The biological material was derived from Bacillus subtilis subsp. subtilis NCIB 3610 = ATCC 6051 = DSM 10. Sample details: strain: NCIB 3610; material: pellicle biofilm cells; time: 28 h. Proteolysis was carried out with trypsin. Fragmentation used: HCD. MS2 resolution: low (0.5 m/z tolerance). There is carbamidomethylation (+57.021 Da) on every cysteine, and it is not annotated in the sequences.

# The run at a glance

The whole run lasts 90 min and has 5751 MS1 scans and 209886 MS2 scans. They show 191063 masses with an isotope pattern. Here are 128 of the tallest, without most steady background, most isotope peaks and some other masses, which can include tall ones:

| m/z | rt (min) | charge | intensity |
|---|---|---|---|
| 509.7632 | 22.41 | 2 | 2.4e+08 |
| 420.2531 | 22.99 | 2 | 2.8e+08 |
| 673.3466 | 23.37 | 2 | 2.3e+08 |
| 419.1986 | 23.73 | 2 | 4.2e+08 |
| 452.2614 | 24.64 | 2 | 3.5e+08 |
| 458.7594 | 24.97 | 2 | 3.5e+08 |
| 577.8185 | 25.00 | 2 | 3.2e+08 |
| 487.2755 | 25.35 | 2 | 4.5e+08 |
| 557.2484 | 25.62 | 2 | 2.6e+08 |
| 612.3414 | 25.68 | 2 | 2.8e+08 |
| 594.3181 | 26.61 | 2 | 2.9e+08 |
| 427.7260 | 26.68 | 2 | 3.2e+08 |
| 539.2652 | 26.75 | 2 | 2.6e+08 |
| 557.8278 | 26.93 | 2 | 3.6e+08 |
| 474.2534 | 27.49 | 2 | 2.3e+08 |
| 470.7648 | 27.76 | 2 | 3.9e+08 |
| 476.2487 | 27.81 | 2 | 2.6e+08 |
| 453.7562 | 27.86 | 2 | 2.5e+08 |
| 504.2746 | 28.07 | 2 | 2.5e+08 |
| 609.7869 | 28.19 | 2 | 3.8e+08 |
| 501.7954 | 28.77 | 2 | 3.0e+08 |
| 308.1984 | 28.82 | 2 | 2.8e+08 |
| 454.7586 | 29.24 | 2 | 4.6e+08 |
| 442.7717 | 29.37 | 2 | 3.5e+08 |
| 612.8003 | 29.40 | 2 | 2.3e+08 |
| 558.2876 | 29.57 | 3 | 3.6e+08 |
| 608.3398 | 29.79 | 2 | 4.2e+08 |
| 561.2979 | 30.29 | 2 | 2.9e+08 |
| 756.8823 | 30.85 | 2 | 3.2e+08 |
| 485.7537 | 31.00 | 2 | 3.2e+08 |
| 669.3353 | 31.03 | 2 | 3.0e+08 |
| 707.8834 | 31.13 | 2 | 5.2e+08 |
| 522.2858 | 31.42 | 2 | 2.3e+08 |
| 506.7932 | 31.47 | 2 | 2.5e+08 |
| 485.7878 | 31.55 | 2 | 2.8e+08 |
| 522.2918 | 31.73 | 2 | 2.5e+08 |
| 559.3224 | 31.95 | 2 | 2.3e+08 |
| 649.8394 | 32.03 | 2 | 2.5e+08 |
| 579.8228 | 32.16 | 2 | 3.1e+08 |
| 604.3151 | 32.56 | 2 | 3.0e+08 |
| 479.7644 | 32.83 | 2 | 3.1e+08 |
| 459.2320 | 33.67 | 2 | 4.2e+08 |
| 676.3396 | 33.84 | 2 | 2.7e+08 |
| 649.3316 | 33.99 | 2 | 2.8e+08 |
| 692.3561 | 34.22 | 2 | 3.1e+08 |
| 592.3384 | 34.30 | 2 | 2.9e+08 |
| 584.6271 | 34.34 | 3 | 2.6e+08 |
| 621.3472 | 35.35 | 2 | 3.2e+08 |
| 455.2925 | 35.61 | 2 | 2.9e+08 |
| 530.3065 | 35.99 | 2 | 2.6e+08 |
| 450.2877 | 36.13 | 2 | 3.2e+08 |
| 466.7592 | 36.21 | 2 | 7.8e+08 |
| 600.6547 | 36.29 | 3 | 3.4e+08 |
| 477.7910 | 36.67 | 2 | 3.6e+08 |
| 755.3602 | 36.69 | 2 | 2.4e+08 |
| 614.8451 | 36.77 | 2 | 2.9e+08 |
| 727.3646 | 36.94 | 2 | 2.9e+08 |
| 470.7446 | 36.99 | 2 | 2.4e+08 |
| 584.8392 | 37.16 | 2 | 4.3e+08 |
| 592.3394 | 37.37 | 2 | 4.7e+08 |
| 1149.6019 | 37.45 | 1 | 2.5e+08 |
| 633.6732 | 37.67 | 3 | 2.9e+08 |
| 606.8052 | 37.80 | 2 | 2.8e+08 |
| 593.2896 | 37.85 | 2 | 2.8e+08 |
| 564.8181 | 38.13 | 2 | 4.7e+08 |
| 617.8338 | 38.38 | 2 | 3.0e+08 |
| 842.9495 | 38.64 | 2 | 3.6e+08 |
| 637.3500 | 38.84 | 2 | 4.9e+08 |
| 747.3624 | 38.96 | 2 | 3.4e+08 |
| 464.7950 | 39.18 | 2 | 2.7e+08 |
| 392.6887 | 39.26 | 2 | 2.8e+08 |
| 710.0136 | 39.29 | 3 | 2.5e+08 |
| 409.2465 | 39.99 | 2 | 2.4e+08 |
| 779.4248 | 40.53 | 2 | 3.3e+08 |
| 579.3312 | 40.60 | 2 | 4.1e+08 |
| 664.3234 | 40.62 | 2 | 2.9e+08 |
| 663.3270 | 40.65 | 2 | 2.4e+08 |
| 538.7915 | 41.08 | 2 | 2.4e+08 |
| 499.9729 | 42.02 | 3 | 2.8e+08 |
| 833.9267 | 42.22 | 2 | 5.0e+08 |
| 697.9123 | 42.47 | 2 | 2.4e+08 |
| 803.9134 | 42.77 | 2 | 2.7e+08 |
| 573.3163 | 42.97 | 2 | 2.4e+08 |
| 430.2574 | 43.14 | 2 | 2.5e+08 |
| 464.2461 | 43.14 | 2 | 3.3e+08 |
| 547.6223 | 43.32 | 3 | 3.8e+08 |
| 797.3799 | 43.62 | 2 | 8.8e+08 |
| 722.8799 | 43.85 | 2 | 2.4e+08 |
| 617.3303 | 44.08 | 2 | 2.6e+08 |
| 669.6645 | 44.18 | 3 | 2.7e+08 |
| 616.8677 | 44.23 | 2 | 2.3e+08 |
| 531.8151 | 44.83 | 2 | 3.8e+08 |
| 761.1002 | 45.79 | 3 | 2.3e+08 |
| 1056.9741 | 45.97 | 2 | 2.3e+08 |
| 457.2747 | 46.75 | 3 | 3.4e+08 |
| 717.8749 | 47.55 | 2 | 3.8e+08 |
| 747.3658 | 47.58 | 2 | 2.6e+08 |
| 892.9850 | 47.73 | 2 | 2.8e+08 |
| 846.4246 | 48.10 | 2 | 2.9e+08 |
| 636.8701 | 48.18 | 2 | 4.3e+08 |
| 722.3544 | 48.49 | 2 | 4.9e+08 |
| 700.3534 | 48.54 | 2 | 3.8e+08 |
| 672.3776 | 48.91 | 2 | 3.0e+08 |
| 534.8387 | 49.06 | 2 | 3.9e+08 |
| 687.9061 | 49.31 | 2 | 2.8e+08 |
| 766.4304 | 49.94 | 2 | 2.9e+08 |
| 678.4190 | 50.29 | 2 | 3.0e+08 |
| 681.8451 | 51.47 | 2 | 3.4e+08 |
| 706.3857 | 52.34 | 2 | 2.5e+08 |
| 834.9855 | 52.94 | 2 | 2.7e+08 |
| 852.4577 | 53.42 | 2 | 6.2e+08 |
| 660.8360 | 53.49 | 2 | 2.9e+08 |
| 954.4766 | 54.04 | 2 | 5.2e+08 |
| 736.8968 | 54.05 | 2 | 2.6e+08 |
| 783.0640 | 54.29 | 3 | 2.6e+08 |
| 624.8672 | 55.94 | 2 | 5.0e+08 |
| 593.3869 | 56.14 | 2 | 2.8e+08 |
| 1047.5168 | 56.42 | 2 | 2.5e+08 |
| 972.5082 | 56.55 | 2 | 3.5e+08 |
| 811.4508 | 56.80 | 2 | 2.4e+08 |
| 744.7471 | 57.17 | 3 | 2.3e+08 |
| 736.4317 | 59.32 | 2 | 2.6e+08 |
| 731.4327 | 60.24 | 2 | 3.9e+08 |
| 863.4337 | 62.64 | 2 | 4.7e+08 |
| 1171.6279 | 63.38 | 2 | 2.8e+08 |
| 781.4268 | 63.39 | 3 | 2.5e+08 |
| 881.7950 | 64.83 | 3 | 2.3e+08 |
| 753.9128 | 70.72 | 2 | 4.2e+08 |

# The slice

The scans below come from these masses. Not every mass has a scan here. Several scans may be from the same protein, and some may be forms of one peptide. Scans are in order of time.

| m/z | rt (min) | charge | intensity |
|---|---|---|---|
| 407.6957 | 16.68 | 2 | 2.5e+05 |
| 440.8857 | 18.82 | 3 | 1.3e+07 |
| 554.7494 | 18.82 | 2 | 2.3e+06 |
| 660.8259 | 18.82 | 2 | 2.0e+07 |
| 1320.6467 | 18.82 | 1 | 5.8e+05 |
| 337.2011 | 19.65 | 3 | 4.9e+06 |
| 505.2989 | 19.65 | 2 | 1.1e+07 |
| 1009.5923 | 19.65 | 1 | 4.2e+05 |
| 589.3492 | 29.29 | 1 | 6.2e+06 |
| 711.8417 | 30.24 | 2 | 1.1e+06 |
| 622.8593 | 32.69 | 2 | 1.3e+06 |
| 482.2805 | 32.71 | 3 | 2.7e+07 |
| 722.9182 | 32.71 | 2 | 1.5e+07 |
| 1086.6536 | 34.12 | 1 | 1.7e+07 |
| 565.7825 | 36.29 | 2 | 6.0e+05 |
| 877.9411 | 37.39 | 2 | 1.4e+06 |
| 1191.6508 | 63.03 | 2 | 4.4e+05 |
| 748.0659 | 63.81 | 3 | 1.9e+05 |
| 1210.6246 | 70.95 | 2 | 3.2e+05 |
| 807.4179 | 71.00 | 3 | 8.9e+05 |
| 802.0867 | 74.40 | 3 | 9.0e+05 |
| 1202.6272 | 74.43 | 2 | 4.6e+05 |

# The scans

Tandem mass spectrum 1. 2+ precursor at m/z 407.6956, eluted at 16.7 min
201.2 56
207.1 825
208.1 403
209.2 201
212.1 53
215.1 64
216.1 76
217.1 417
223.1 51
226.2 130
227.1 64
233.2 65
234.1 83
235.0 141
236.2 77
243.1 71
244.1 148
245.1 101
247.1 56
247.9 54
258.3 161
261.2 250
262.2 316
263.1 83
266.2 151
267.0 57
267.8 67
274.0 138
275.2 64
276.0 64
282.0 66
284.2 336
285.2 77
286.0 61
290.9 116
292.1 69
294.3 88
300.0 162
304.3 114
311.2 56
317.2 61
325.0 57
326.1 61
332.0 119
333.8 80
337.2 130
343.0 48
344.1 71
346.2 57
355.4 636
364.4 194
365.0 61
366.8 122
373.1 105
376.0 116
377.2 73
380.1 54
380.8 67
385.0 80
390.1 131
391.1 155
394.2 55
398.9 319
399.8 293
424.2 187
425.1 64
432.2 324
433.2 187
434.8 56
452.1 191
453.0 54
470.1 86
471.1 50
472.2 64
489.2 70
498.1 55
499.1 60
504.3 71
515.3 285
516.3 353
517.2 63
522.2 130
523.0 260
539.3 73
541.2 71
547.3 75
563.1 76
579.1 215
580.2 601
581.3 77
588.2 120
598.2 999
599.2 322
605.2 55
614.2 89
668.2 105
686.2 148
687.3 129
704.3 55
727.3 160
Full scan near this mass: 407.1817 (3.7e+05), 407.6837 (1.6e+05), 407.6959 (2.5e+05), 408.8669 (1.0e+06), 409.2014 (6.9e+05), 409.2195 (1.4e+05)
Best hit: SEGWAHK, fairly confident, 85%; or another sequence or form, doubtful, 15%
Fragment ions: 284.2 is y2, 355.4 is y3, 541.2 is y4, 598.2 is y5, 727.3 is y6, 364.4 is y6++, 217.1 is b2, 274.0 is b3, 668.2 is b6, 266.2 is y2-H2O, 337.2 is y3-H2O, 398.9 is prec-H2O++, 599.2 is y5 isotope

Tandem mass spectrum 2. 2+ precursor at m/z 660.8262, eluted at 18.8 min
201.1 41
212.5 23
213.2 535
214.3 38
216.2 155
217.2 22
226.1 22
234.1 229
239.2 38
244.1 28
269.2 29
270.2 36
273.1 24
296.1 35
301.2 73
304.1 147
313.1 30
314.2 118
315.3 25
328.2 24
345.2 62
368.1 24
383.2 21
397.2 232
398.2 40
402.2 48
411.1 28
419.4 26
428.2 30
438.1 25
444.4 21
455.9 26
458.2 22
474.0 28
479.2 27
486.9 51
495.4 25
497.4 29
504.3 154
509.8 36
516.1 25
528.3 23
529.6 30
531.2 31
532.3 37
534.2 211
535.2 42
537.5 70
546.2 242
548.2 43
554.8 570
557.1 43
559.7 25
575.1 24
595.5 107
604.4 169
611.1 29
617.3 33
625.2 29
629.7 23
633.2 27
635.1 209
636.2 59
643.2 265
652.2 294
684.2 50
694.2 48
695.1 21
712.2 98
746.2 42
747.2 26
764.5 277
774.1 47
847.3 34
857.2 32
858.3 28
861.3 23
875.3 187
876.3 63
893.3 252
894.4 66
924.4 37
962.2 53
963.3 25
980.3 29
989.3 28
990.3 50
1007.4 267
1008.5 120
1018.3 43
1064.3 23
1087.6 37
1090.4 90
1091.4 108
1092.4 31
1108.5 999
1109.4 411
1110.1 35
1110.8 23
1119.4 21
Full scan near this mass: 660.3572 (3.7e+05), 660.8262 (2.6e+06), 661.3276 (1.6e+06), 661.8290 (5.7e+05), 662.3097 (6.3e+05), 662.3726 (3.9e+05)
Best hit: LVTNEETHYSK, confident, 99%
Fragment ions: 234.1 is y2, 397.2 is y3, 534.2 is y4, 764.5 is y6, 893.3 is y7, 1007.4 is y8, 504.3 is y8++, 1108.5 is y9, 554.8 is y9++, 604.4 is y10++, 213.2 is b2, 314.2 is b3, 428.2 is b4, 924.4 is b8, 1087.6 is b9, 216.2 is y2-H2O, 617.3 is y5-H2O, 875.3 is y7-H2O, 1090.4 is y9-H2O, 1091.4 is y9-NH3, 296.1 is b3-H2O, 411.1 is b4-NH3, 652.2 is prec-H2O++, 398.2 is y3 isotope, 535.2 is y4 isotope, 894.4 is y7 isotope, 1008.5 is y8 isotope, 1092.4 is y9-NH3 isotope, 1109.4 is y9 isotope

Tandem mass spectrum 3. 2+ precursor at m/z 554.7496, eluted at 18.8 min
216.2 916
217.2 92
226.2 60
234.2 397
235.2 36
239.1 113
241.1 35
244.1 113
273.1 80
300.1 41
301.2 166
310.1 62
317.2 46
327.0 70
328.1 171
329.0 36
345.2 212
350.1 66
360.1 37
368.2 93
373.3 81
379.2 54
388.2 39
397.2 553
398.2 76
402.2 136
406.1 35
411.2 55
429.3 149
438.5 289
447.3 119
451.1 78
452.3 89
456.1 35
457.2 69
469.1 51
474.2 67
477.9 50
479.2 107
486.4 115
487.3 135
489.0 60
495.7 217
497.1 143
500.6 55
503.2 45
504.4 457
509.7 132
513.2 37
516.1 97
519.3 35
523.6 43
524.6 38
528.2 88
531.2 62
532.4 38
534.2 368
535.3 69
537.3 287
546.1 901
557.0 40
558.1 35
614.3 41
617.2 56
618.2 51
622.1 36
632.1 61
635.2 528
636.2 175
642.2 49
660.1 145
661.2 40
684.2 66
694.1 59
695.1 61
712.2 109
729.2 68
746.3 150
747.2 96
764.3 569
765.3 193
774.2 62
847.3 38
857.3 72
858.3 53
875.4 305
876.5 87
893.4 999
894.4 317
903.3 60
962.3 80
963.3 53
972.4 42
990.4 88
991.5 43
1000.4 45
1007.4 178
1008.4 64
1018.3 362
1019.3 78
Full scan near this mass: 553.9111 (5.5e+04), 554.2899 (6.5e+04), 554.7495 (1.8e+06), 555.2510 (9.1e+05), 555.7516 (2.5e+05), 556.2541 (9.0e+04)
Relative to scan 2, the neutral mass is about 212.15 Da lighter. The two peak together, so the shorter may have broken off the longer in the ion source. Shared peaks include that scan's y2, y3, y4, y6, y7, y8 and y8++. Shifted by that mass: scan 2's b4 to 216.2 (b2 here), b8 to 712.2 (b6 here), b9 to 875.4 (b7 here).
Best hit: TNEETHYSK, confident, 99%
Fragment ions: 234.2 is y2, 397.2 is y3, 534.2 is y4, 635.2 is y5, 764.3 is y6, 893.4 is y7, 447.3 is y7++, 1007.4 is y8, 504.4 is y8++, 216.2 is b2, 345.2 is b3, 474.2 is b4, 712.2 is b6, 875.4 is b7, 962.3 is b8, 379.2 is y3-H2O, 617.2 is y5-H2O, 746.3 is y6-H2O, 990.4 is y8-NH3, 327.0 is b3-H2O, 328.1 is b3-NH3, 456.1 is b4-H2O, 457.2 is b4-NH3, 695.1 is b6-NH3, 857.3 is b7-H2O, 546.1 is prec-H2O++, 398.2 is y3 isotope, 535.3 is y4 isotope, 636.2 is y5 isotope, 765.3 is y6 isotope, 876.5 is b7 isotope, 894.4 is y7 isotope, 963.3 is b8 isotope, 991.5 is y8-NH3 isotope, 1008.4 is y8 isotope

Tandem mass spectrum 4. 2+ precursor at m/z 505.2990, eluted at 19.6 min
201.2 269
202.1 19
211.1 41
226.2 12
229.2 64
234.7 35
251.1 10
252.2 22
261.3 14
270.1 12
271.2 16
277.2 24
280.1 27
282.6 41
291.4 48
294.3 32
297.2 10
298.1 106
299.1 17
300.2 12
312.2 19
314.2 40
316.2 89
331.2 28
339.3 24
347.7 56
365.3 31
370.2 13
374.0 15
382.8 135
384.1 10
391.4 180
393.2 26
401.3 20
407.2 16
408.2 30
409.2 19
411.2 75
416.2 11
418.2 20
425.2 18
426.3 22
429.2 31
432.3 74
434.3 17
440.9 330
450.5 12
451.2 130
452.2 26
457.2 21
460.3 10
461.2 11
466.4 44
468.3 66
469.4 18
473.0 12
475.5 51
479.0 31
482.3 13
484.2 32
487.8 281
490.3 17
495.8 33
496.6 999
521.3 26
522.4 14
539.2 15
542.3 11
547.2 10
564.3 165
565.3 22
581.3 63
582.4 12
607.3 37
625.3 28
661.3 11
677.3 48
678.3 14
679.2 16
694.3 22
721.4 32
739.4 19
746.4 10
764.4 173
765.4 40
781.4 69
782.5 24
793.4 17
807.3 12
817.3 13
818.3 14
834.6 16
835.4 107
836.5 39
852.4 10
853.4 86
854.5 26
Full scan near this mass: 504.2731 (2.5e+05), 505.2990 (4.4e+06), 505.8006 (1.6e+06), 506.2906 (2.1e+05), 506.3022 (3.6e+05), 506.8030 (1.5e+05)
Best hit: EVSIIHRR, confident, 99%
Fragment ions: 331.2 is y2, 468.3 is y3, 581.3 is y4, 694.3 is y5, 781.4 is y6, 391.4 is y6++, 440.9 is y7++, 229.2 is b2, 316.2 is b3, 429.2 is b4, 835.4 is b7, 314.2 is y2-NH3, 451.2 is y3-NH3, 564.3 is y4-NH3, 764.4 is y6-NH3, 211.1 is b2-H2O, 298.1 is b3-H2O, 411.2 is b4-H2O, 201.2 is a2, 496.6 is prec-H2O++, 452.2 is y3-NH3 isotope, 469.4 is y3 isotope, 565.3 is y4-NH3 isotope, 582.4 is y4 isotope, 765.4 is y6-NH3 isotope, 782.5 is y6 isotope, 836.5 is b7 isotope

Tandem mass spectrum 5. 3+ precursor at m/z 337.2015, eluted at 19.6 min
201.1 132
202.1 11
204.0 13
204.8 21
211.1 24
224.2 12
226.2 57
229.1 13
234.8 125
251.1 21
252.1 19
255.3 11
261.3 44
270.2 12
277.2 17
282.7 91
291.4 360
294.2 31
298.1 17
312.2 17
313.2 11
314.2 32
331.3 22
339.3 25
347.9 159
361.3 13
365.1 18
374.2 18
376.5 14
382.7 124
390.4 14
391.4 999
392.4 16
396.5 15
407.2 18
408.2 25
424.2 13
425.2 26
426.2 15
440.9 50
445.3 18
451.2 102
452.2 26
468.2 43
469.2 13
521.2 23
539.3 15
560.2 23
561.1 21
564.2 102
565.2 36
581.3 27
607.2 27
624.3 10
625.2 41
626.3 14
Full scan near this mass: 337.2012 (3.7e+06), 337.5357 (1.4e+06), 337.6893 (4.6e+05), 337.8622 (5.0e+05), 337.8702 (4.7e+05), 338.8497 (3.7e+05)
The same neutral mass as scan 4, in a different charge state and at about the same time. Shared peaks include that scan's y3, y4, y6++ and y7++.
Best hit: EVSIIHRR, confident, 99%
Fragment ions: 468.2 is y3, 234.8 is y3++, 581.3 is y4, 291.4 is y4++, 347.9 is y5++, 391.4 is y6++, 440.9 is y7++, 314.2 is y2-NH3, 451.2 is y3-NH3, 211.1 is b2-H2O, 201.1 is a2, 382.7 is y6-NH3++ or y6-H2O++, 452.2 is y3-NH3 isotope, 469.2 is y3 isotope

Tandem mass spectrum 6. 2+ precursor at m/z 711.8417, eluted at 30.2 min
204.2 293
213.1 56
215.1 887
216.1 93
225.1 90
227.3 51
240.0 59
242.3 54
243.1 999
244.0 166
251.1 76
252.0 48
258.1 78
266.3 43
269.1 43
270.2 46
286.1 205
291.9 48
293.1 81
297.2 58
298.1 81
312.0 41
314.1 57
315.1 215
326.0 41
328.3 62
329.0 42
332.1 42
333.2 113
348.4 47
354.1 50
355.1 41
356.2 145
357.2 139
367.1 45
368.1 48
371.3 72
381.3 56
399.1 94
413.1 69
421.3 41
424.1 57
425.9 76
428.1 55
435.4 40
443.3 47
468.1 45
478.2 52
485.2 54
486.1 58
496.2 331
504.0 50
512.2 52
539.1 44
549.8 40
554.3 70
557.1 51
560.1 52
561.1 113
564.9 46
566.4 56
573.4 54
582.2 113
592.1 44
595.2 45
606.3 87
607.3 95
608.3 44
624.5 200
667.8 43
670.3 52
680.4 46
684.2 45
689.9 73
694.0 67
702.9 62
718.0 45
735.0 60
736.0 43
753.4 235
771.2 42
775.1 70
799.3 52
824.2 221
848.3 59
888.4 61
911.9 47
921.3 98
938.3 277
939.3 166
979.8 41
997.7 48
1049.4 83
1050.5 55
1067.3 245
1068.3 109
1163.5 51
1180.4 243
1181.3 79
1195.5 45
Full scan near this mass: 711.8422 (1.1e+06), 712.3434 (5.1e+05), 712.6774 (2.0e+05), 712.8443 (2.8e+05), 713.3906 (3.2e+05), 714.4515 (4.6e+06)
Best hit: LELENAEQYEGK, confident, 99%
Fragment ions: 204.2 is y2, 333.2 is y3, 496.2 is y4, 624.5 is y5, 753.4 is y6, 824.2 is y7, 938.3 is y8, 1067.3 is y9, 1180.4 is y10, 243.1 is b2, 356.2 is b3, 485.2 is b4, 670.3 is b6, 799.3 is b7, 315.1 is y3-H2O, 478.2 is y4-H2O, 606.3 is y5-H2O, 607.3 is y5-NH3, 921.3 is y8-NH3, 1049.4 is y9-H2O, 1163.5 is y10-NH3, 225.1 is b2-H2O, 582.2 is b5-NH3, 215.1 is a2, 328.3 is a3, 608.3 is y5-NH3 isotope, 939.3 is y8 isotope, 1068.3 is y9 isotope, 1181.3 is y10 isotope

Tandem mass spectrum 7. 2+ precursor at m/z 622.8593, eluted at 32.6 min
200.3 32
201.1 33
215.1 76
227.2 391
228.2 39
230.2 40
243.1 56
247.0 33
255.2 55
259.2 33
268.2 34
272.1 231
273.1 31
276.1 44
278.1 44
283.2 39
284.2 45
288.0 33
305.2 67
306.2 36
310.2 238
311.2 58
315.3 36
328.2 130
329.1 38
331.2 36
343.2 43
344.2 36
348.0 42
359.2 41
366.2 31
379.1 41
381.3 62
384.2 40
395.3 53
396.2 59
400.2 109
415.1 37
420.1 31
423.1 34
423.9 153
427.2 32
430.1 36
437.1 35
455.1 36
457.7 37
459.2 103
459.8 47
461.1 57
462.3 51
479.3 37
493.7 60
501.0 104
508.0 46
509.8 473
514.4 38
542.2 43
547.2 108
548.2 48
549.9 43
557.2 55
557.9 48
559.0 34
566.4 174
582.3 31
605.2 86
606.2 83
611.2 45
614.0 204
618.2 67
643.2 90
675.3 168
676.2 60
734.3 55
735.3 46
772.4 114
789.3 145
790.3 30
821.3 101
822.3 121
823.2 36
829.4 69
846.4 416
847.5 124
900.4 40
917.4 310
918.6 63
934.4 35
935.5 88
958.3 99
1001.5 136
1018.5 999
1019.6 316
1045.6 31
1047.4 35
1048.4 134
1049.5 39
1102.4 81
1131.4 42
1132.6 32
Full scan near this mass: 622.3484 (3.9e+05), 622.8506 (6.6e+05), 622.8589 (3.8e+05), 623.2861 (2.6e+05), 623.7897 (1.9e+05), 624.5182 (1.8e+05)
Best hit: IITAGNGAFKPR, confident, 99%
Fragment ions: 272.1 is y2, 400.2 is y3, 547.2 is y4, 618.2 is y5, 675.3 is y6, 789.3 is y7, 846.4 is y8, 423.9 is y8++, 917.4 is y9, 459.2 is y9++, 1018.5 is y10, 509.8 is y10++, 566.4 is y11++, 227.2 is b2, 328.2 is b3, 772.4 is y7-NH3, 829.4 is y8-NH3, 900.4 is y9-NH3, 1001.5 is y10-NH3, 310.2 is b3-H2O, 381.3 is b4-H2O, 614.0 is prec-H2O++, 548.2 is y4 isotope, 676.2 is y6 isotope, 790.3 is y7 isotope, 847.5 is y8 isotope, 918.6 is y9 isotope, 1019.6 is y10 isotope

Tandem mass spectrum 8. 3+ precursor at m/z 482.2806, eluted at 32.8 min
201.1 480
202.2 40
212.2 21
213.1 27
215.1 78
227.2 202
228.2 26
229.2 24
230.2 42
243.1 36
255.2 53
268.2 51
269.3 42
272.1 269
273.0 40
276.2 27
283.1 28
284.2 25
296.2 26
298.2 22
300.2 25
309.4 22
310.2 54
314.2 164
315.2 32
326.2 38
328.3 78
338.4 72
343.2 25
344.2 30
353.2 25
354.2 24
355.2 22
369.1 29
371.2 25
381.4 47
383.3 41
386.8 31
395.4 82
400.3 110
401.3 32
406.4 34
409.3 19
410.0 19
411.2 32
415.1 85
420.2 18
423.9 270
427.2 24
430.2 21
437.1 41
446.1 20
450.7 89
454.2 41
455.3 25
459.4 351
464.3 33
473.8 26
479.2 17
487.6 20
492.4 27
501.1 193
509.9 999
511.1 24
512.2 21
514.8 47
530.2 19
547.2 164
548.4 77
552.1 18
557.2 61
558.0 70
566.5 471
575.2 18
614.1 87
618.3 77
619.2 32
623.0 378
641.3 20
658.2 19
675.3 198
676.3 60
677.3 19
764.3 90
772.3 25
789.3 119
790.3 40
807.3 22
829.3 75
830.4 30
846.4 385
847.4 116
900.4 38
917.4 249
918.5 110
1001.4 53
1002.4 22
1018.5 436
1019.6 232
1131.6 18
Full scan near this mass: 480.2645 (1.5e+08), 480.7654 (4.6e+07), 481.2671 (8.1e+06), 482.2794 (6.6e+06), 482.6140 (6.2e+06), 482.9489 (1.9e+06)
Against scan 7, this peptide measures about 200.12 Da heavier. The two peak together, so the shorter may have broken off the longer in the ion source. Shared peaks include scan 7's y7, y8, y8++, y9, y9++, y10, y10++ and y11++. Shifted by that mass: scan 7's b2 to 427.2 (b4 here).
Best hit: TVIITAGNGAFKPR, confident, 99%
Fragment ions: 272.1 is y2, 400.3 is y3, 547.2 is y4, 618.3 is y5, 675.3 is y6, 789.3 is y7, 395.4 is y7++, 846.4 is y8, 423.9 is y8++, 917.4 is y9, 459.4 is y9++, 1018.5 is y10, 509.9 is y10++, 1131.6 is y11, 566.5 is y11++, 623.0 is y12++, 201.1 is b2, 314.2 is b3, 427.2 is b4, 296.2 is b3-H2O, 450.7 is y9-NH3++ or y9-H2O++, 401.3 is y3 isotope, 548.4 is y4 isotope, 619.2 is y5 isotope, 676.3 is y6 isotope, 790.3 is y7 isotope, 847.4 is y8 isotope, 918.5 is y9 isotope, 1019.6 is y10 isotope

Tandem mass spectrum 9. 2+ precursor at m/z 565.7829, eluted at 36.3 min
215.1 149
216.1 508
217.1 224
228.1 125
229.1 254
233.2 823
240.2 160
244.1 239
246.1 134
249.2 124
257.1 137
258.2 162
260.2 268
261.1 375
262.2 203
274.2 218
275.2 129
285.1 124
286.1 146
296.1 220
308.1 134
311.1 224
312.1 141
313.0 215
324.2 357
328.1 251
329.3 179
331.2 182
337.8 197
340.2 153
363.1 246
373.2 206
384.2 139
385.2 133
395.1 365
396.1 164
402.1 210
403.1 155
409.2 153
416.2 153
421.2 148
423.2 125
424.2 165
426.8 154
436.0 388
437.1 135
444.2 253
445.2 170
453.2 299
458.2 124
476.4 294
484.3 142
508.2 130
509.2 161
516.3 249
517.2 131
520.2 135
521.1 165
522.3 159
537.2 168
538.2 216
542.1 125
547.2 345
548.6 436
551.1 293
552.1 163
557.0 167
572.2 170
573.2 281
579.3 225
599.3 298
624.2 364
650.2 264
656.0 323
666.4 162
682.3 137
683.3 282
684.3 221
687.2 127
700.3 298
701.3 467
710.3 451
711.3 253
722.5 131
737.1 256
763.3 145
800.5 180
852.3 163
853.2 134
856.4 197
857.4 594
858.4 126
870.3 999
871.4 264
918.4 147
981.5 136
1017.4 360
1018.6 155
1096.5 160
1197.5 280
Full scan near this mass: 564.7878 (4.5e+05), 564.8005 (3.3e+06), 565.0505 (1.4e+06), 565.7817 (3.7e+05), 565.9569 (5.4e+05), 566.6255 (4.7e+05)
Best hit: IFCYALTDK, confident, 99%
Fragment ions: 363.1 is y3, 547.2 is y5, 710.3 is y6, 870.3 is y7, 436.0 is y7++, 1017.4 is y8, 509.2 is y8++, 261.1 is b2, 421.2 is b3, 458.2 is y4-H2O, 852.3 is y7-H2O, 233.2 is a2, 711.3 is y6 isotope, 871.4 is y7 isotope, 1018.6 is y8 isotope

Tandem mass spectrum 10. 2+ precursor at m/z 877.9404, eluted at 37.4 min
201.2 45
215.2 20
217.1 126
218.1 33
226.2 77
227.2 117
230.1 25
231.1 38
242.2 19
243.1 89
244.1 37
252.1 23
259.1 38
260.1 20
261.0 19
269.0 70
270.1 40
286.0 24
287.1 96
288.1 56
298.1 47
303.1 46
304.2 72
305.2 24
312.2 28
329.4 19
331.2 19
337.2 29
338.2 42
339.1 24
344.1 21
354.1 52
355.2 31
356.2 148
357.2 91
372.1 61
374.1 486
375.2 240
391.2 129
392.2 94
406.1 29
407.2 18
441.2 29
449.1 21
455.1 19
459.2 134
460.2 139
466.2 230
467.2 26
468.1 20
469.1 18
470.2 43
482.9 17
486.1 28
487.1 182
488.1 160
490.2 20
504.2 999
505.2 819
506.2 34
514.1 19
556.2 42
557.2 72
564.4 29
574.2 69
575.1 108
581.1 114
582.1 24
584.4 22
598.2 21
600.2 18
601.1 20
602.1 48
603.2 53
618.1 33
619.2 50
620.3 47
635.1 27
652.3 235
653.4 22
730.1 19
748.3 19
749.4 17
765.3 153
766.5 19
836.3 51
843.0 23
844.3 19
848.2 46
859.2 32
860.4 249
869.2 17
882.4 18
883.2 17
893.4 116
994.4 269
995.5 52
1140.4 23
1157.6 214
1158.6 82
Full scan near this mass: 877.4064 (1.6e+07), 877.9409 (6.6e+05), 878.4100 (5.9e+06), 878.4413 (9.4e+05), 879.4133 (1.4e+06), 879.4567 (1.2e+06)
Best hit: LLENQYTQIADYQR, confident, 99%
Fragment ions: 303.1 is y2, 466.2 is y3, 581.1 is y4, 652.3 is y5, 765.3 is y6, 893.4 is y7, 994.4 is y8, 1157.6 is y9, 227.2 is b2, 356.2 is b3, 470.2 is b4, 598.2 is b5, 338.2 is b3-H2O, 467.2 is y3 isotope, 582.1 is y4 isotope, 653.4 is y5 isotope, 766.5 is y6 isotope, 995.5 is y8 isotope, 1158.6 is y9 isotope

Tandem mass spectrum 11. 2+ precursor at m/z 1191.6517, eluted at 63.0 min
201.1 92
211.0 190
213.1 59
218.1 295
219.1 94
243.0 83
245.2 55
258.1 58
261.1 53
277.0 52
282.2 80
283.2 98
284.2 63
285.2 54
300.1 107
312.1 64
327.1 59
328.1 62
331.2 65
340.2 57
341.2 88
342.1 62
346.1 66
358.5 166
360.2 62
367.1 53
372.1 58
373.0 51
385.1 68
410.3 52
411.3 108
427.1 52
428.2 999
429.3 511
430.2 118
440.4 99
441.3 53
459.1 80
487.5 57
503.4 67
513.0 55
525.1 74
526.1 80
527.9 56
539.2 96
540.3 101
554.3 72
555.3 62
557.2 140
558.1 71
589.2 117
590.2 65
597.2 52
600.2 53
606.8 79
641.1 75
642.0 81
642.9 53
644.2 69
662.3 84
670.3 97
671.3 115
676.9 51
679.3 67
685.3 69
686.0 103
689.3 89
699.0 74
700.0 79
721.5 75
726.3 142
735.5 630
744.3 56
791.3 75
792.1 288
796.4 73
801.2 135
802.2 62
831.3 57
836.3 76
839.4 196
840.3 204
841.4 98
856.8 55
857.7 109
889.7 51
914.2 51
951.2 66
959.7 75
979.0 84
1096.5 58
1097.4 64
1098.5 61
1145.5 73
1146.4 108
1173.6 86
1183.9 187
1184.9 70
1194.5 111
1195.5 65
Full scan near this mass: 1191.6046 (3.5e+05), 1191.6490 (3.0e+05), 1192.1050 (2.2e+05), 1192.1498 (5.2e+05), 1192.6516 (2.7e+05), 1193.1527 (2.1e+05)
Best hit: RVAILGGGDSAVDWALMLEPIAK, confident, 99%
Fragment ions: 218.1 is y2, 331.2 is y3, 428.2 is y4, 557.2 is y5, 670.3 is y6, 801.2 is y7, 327.1 is b3, 440.4 is b4, 839.4 is b9, 1096.5 is b12, 201.1 is y2-NH3, 410.3 is y4-H2O, 411.3 is y4-NH3, 539.2 is y5-H2O, 1194.5 is b13-NH3, 802.2 is y7 isotope, 1195.5 is b13-NH3 isotope

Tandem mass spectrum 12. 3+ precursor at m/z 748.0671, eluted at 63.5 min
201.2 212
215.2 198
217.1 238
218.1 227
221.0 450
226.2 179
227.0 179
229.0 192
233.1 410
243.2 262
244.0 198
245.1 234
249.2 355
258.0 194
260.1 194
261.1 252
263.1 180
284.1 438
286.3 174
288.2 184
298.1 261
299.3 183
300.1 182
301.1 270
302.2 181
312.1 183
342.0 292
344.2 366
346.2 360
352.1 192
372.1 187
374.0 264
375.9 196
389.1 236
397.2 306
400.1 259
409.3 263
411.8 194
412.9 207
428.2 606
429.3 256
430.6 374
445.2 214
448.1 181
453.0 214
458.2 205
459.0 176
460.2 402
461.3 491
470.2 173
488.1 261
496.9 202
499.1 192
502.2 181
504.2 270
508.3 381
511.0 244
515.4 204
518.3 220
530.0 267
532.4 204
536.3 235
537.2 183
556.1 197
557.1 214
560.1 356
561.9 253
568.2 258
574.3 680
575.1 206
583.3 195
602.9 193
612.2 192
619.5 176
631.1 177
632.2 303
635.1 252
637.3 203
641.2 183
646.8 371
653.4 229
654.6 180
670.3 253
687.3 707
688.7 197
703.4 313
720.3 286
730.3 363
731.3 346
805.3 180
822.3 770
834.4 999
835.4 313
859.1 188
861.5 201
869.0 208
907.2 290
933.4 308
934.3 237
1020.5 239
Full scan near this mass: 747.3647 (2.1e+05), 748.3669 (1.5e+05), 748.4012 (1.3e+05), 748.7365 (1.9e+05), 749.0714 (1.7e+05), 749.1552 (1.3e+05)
Relative to scan 11, this peptide measures about 140.11 Da lighter. Recurring here: that scan's y4, y5 and y6.
Best hit: VAILGGGDSAVDWALM[Oxidation]LEPIAK, fairly confident, 90%
Fragment ions: 428.2 is y4, 557.1 is y5, 670.3 is y6, 284.1 is b3, 397.2 is b4, 568.2 is b7, 834.4 is b17-H2O++

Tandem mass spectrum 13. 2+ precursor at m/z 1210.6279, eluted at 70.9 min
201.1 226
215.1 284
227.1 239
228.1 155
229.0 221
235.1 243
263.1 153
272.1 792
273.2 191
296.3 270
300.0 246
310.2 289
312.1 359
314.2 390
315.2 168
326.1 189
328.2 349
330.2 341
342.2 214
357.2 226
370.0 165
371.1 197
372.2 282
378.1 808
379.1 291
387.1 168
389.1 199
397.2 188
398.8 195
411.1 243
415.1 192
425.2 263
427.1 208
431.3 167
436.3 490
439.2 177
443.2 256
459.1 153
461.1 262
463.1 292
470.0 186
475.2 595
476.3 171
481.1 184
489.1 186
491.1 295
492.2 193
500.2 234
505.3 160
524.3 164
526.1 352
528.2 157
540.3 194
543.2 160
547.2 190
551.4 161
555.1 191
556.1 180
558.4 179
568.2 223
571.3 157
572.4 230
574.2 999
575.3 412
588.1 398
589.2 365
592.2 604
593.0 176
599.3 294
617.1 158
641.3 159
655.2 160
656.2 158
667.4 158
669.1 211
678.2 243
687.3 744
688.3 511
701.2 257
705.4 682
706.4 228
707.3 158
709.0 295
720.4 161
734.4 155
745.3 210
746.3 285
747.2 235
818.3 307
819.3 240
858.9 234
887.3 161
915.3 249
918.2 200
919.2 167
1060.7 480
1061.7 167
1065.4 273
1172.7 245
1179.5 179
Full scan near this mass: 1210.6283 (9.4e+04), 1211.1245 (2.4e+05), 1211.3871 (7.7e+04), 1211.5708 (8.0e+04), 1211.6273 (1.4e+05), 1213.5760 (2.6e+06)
Best hit: VYDITIIGGGPVGLFTAFYGGM[Oxidation]R, fairly confident, 90%
Fragment ions: 436.3 is y4, 599.3 is y5, 746.3 is y6, 918.2 is y8, 1065.4 is y9, 263.1 is b2, 378.1 is b3, 491.1 is b4, 592.2 is b5, 705.4 is b6, 818.3 is b7, 574.2 is b5-H2O, 687.3 is b6-H2O, 235.1 is a2, 463.1 is a4, 575.3 is b5-H2O isotope, 593.0 is b5 isotope, 706.4 is b6 isotope

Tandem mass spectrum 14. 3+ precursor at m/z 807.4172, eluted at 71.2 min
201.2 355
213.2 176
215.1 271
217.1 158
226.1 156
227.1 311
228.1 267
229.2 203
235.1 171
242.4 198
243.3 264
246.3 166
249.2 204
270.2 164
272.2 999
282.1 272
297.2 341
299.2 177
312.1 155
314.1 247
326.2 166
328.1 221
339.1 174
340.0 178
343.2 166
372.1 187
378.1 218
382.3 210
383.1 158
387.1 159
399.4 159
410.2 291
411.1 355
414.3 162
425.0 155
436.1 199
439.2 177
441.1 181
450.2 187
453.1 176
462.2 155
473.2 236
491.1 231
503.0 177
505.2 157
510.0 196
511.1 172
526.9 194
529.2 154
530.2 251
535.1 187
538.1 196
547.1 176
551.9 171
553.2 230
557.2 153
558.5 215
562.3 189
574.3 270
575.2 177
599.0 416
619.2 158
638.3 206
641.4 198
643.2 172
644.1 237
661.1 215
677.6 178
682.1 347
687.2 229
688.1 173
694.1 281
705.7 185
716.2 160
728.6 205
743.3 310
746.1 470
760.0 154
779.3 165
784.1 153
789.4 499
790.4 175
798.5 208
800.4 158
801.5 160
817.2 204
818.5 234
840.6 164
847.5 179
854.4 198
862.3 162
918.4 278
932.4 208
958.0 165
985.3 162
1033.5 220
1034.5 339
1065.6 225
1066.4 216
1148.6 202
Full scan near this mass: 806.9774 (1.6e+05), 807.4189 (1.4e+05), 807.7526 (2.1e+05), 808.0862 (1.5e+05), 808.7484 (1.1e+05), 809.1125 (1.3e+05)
The same neutral mass as scan 13, at another charge and at about the same time. The peaks in common include scan 13's b3, b4, b7, y4, y5, y6 and y8.
Best hit: VYDITIIGGGPVGLFTAFYGGM[Oxidation]R, fairly confident, 90%
Fragment ions: 436.1 is y4, 599.0 is y5, 746.1 is y6, 817.2 is y7, 918.4 is y8, 716.2 is y13++, 378.1 is b3, 491.1 is b4, 818.5 is b7, 932.4 is b9, 687.2 is b6-H2O, 235.1 is a2

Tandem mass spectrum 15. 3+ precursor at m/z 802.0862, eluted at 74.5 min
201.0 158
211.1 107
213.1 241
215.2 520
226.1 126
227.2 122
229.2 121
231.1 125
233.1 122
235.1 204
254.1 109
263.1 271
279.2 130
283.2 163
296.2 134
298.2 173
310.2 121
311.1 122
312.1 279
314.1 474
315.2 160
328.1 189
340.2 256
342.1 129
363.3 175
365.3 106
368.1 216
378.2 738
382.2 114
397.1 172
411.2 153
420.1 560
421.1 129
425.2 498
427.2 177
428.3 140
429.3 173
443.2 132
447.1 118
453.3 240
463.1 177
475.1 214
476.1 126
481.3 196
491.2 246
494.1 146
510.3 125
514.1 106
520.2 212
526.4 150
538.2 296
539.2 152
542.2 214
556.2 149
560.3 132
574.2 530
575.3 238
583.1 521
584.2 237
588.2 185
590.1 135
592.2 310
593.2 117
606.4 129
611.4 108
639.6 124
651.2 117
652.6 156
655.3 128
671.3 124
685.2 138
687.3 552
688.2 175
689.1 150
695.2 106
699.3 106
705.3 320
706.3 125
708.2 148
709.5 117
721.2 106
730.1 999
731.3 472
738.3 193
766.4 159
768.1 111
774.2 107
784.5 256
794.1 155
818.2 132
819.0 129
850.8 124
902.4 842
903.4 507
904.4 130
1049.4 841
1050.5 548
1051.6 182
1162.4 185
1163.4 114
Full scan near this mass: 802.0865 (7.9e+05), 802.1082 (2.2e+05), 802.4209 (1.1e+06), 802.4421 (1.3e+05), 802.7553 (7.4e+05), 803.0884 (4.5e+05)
Relative to scan 14, the neutral mass is about 15.99 Da lighter. Shared peaks include that scan's b3 and b4. Shifted by that mass, divided by the ion's charge: that scan's y4 to 420.1, y5 to 583.1, y6 to 730.1, y8 to 902.4, y13++ to 708.2.
Best hit: VYDITIIGGGPVGLFTAFYGGMR, confident, 99%
Fragment ions: 420.1 is y4, 583.1 is y5, 730.1 is y6, 902.4 is y8, 1049.4 is y9, 708.2 is y13++, 263.1 is b2, 378.2 is b3, 491.2 is b4, 592.2 is b5, 705.3 is b6, 574.2 is b5-H2O, 687.3 is b6-H2O, 235.1 is a2, 421.1 is y4 isotope, 575.3 is b5-H2O isotope, 584.2 is y5 isotope, 688.2 is b6-H2O isotope, 706.3 is b6 isotope, 731.3 is y6 isotope, 903.4 is y8 isotope, 1050.5 is y9 isotope

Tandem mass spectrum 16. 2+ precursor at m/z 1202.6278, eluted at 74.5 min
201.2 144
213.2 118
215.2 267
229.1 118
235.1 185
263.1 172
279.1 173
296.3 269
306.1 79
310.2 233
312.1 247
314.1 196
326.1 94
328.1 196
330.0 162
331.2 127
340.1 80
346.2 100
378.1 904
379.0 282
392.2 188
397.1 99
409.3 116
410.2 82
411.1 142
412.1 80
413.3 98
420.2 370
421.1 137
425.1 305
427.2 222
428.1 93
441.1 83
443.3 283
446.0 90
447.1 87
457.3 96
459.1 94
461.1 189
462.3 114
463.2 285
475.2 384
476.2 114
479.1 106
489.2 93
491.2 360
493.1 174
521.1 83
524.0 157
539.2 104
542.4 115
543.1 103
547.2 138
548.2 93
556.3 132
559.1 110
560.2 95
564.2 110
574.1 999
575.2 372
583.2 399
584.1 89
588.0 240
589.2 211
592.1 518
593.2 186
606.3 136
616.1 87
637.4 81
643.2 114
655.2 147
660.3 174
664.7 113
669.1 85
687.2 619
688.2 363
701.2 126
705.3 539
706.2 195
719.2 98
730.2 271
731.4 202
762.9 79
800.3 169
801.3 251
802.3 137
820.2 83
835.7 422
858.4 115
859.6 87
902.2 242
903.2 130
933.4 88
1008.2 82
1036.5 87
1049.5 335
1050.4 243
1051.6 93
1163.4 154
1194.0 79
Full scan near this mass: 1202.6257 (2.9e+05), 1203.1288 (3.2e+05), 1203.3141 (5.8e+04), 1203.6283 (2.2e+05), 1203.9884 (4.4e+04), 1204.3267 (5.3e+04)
Same neutral mass as scan 15, in a different charge state and at about the same time. The peaks in common include that scan's b4, b5, b6, y4, y5, y6, y8 and y9.
Best hit: VYDITIIGGGPVGLFTAFYGGMR, confident, 99%
Fragment ions: 306.1 is y2, 420.2 is y4, 583.2 is y5, 730.2 is y6, 801.3 is y7, 902.2 is y8, 1049.5 is y9, 263.1 is b2, 378.1 is b3, 491.2 is b4, 592.1 is b5, 705.3 is b6, 574.1 is b5-H2O, 800.3 is b7-H2O, 235.1 is a2, 463.2 is a4, 564.2 is a5, 379.0 is b3 isotope, 421.1 is y4 isotope, 575.2 is b5-H2O isotope, 584.1 is y5 isotope, 593.2 is b5 isotope, 706.2 is b6 isotope, 802.3 is y7 isotope, 903.2 is y8 isotope, 1050.4 is y9 isotope

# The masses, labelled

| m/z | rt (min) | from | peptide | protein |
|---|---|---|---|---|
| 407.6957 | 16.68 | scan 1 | SEGWAHK | gntK |
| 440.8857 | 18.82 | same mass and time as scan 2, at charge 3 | LVTNEETHYSK | yumC |
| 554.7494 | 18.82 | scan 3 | TNEETHYSK | yumC |
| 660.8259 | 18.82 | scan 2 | LVTNEETHYSK | yumC |
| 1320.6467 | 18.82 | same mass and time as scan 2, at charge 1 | LVTNEETHYSK | yumC |
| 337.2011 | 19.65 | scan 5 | EVSIIHRR | yumC |
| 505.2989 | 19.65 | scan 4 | EVSIIHRR | yumC |
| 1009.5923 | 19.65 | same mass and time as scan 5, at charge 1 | EVSIIHRR | yumC |
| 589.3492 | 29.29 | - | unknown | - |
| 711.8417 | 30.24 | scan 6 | LELENAEQYEGK | yumC |
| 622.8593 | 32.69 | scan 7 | IITAGNGAFKPR | yumC |
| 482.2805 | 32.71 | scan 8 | TVIITAGNGAFKPR | yumC |
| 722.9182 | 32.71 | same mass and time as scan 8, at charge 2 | TVIITAGNGAFKPR | yumC |
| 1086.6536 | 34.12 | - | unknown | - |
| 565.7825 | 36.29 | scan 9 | IFCYALTDK | gntK |
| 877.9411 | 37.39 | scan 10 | LLENQYTQIADYQR | gntK |
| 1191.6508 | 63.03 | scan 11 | RVAILGGGDSAVDWALMLEPIAK | yumC |
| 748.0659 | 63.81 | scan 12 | VAILGGGDSAVDWALM[Oxidation]LEPIAK | yumC |
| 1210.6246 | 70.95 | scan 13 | VYDITIIGGGPVGLFTAFYGGM[Oxidation]R | yumC |
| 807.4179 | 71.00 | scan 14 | VYDITIIGGGPVGLFTAFYGGM[Oxidation]R | yumC |
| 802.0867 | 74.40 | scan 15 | VYDITIIGGGPVGLFTAFYGGMR | yumC |
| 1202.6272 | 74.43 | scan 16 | VYDITIIGGGPVGLFTAFYGGMR | yumC |

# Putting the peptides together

- Scans 1, 9 and 10: 3 peptides of Gluconokinase (gntK, P12011). These scans cover residues 104-110, 280-288 and 494-507 of its 513 residues.
- Scans 2, 3, 4, 5, 6, 7, 8, 11, 12, 13, 14, 15 and 16: 9 peptides of Ferredoxin--NADP reductase 2 (yumC, O05268). These scans cover residues 7-29, 103-127, 129-140 and 156-186 of its 332 residues.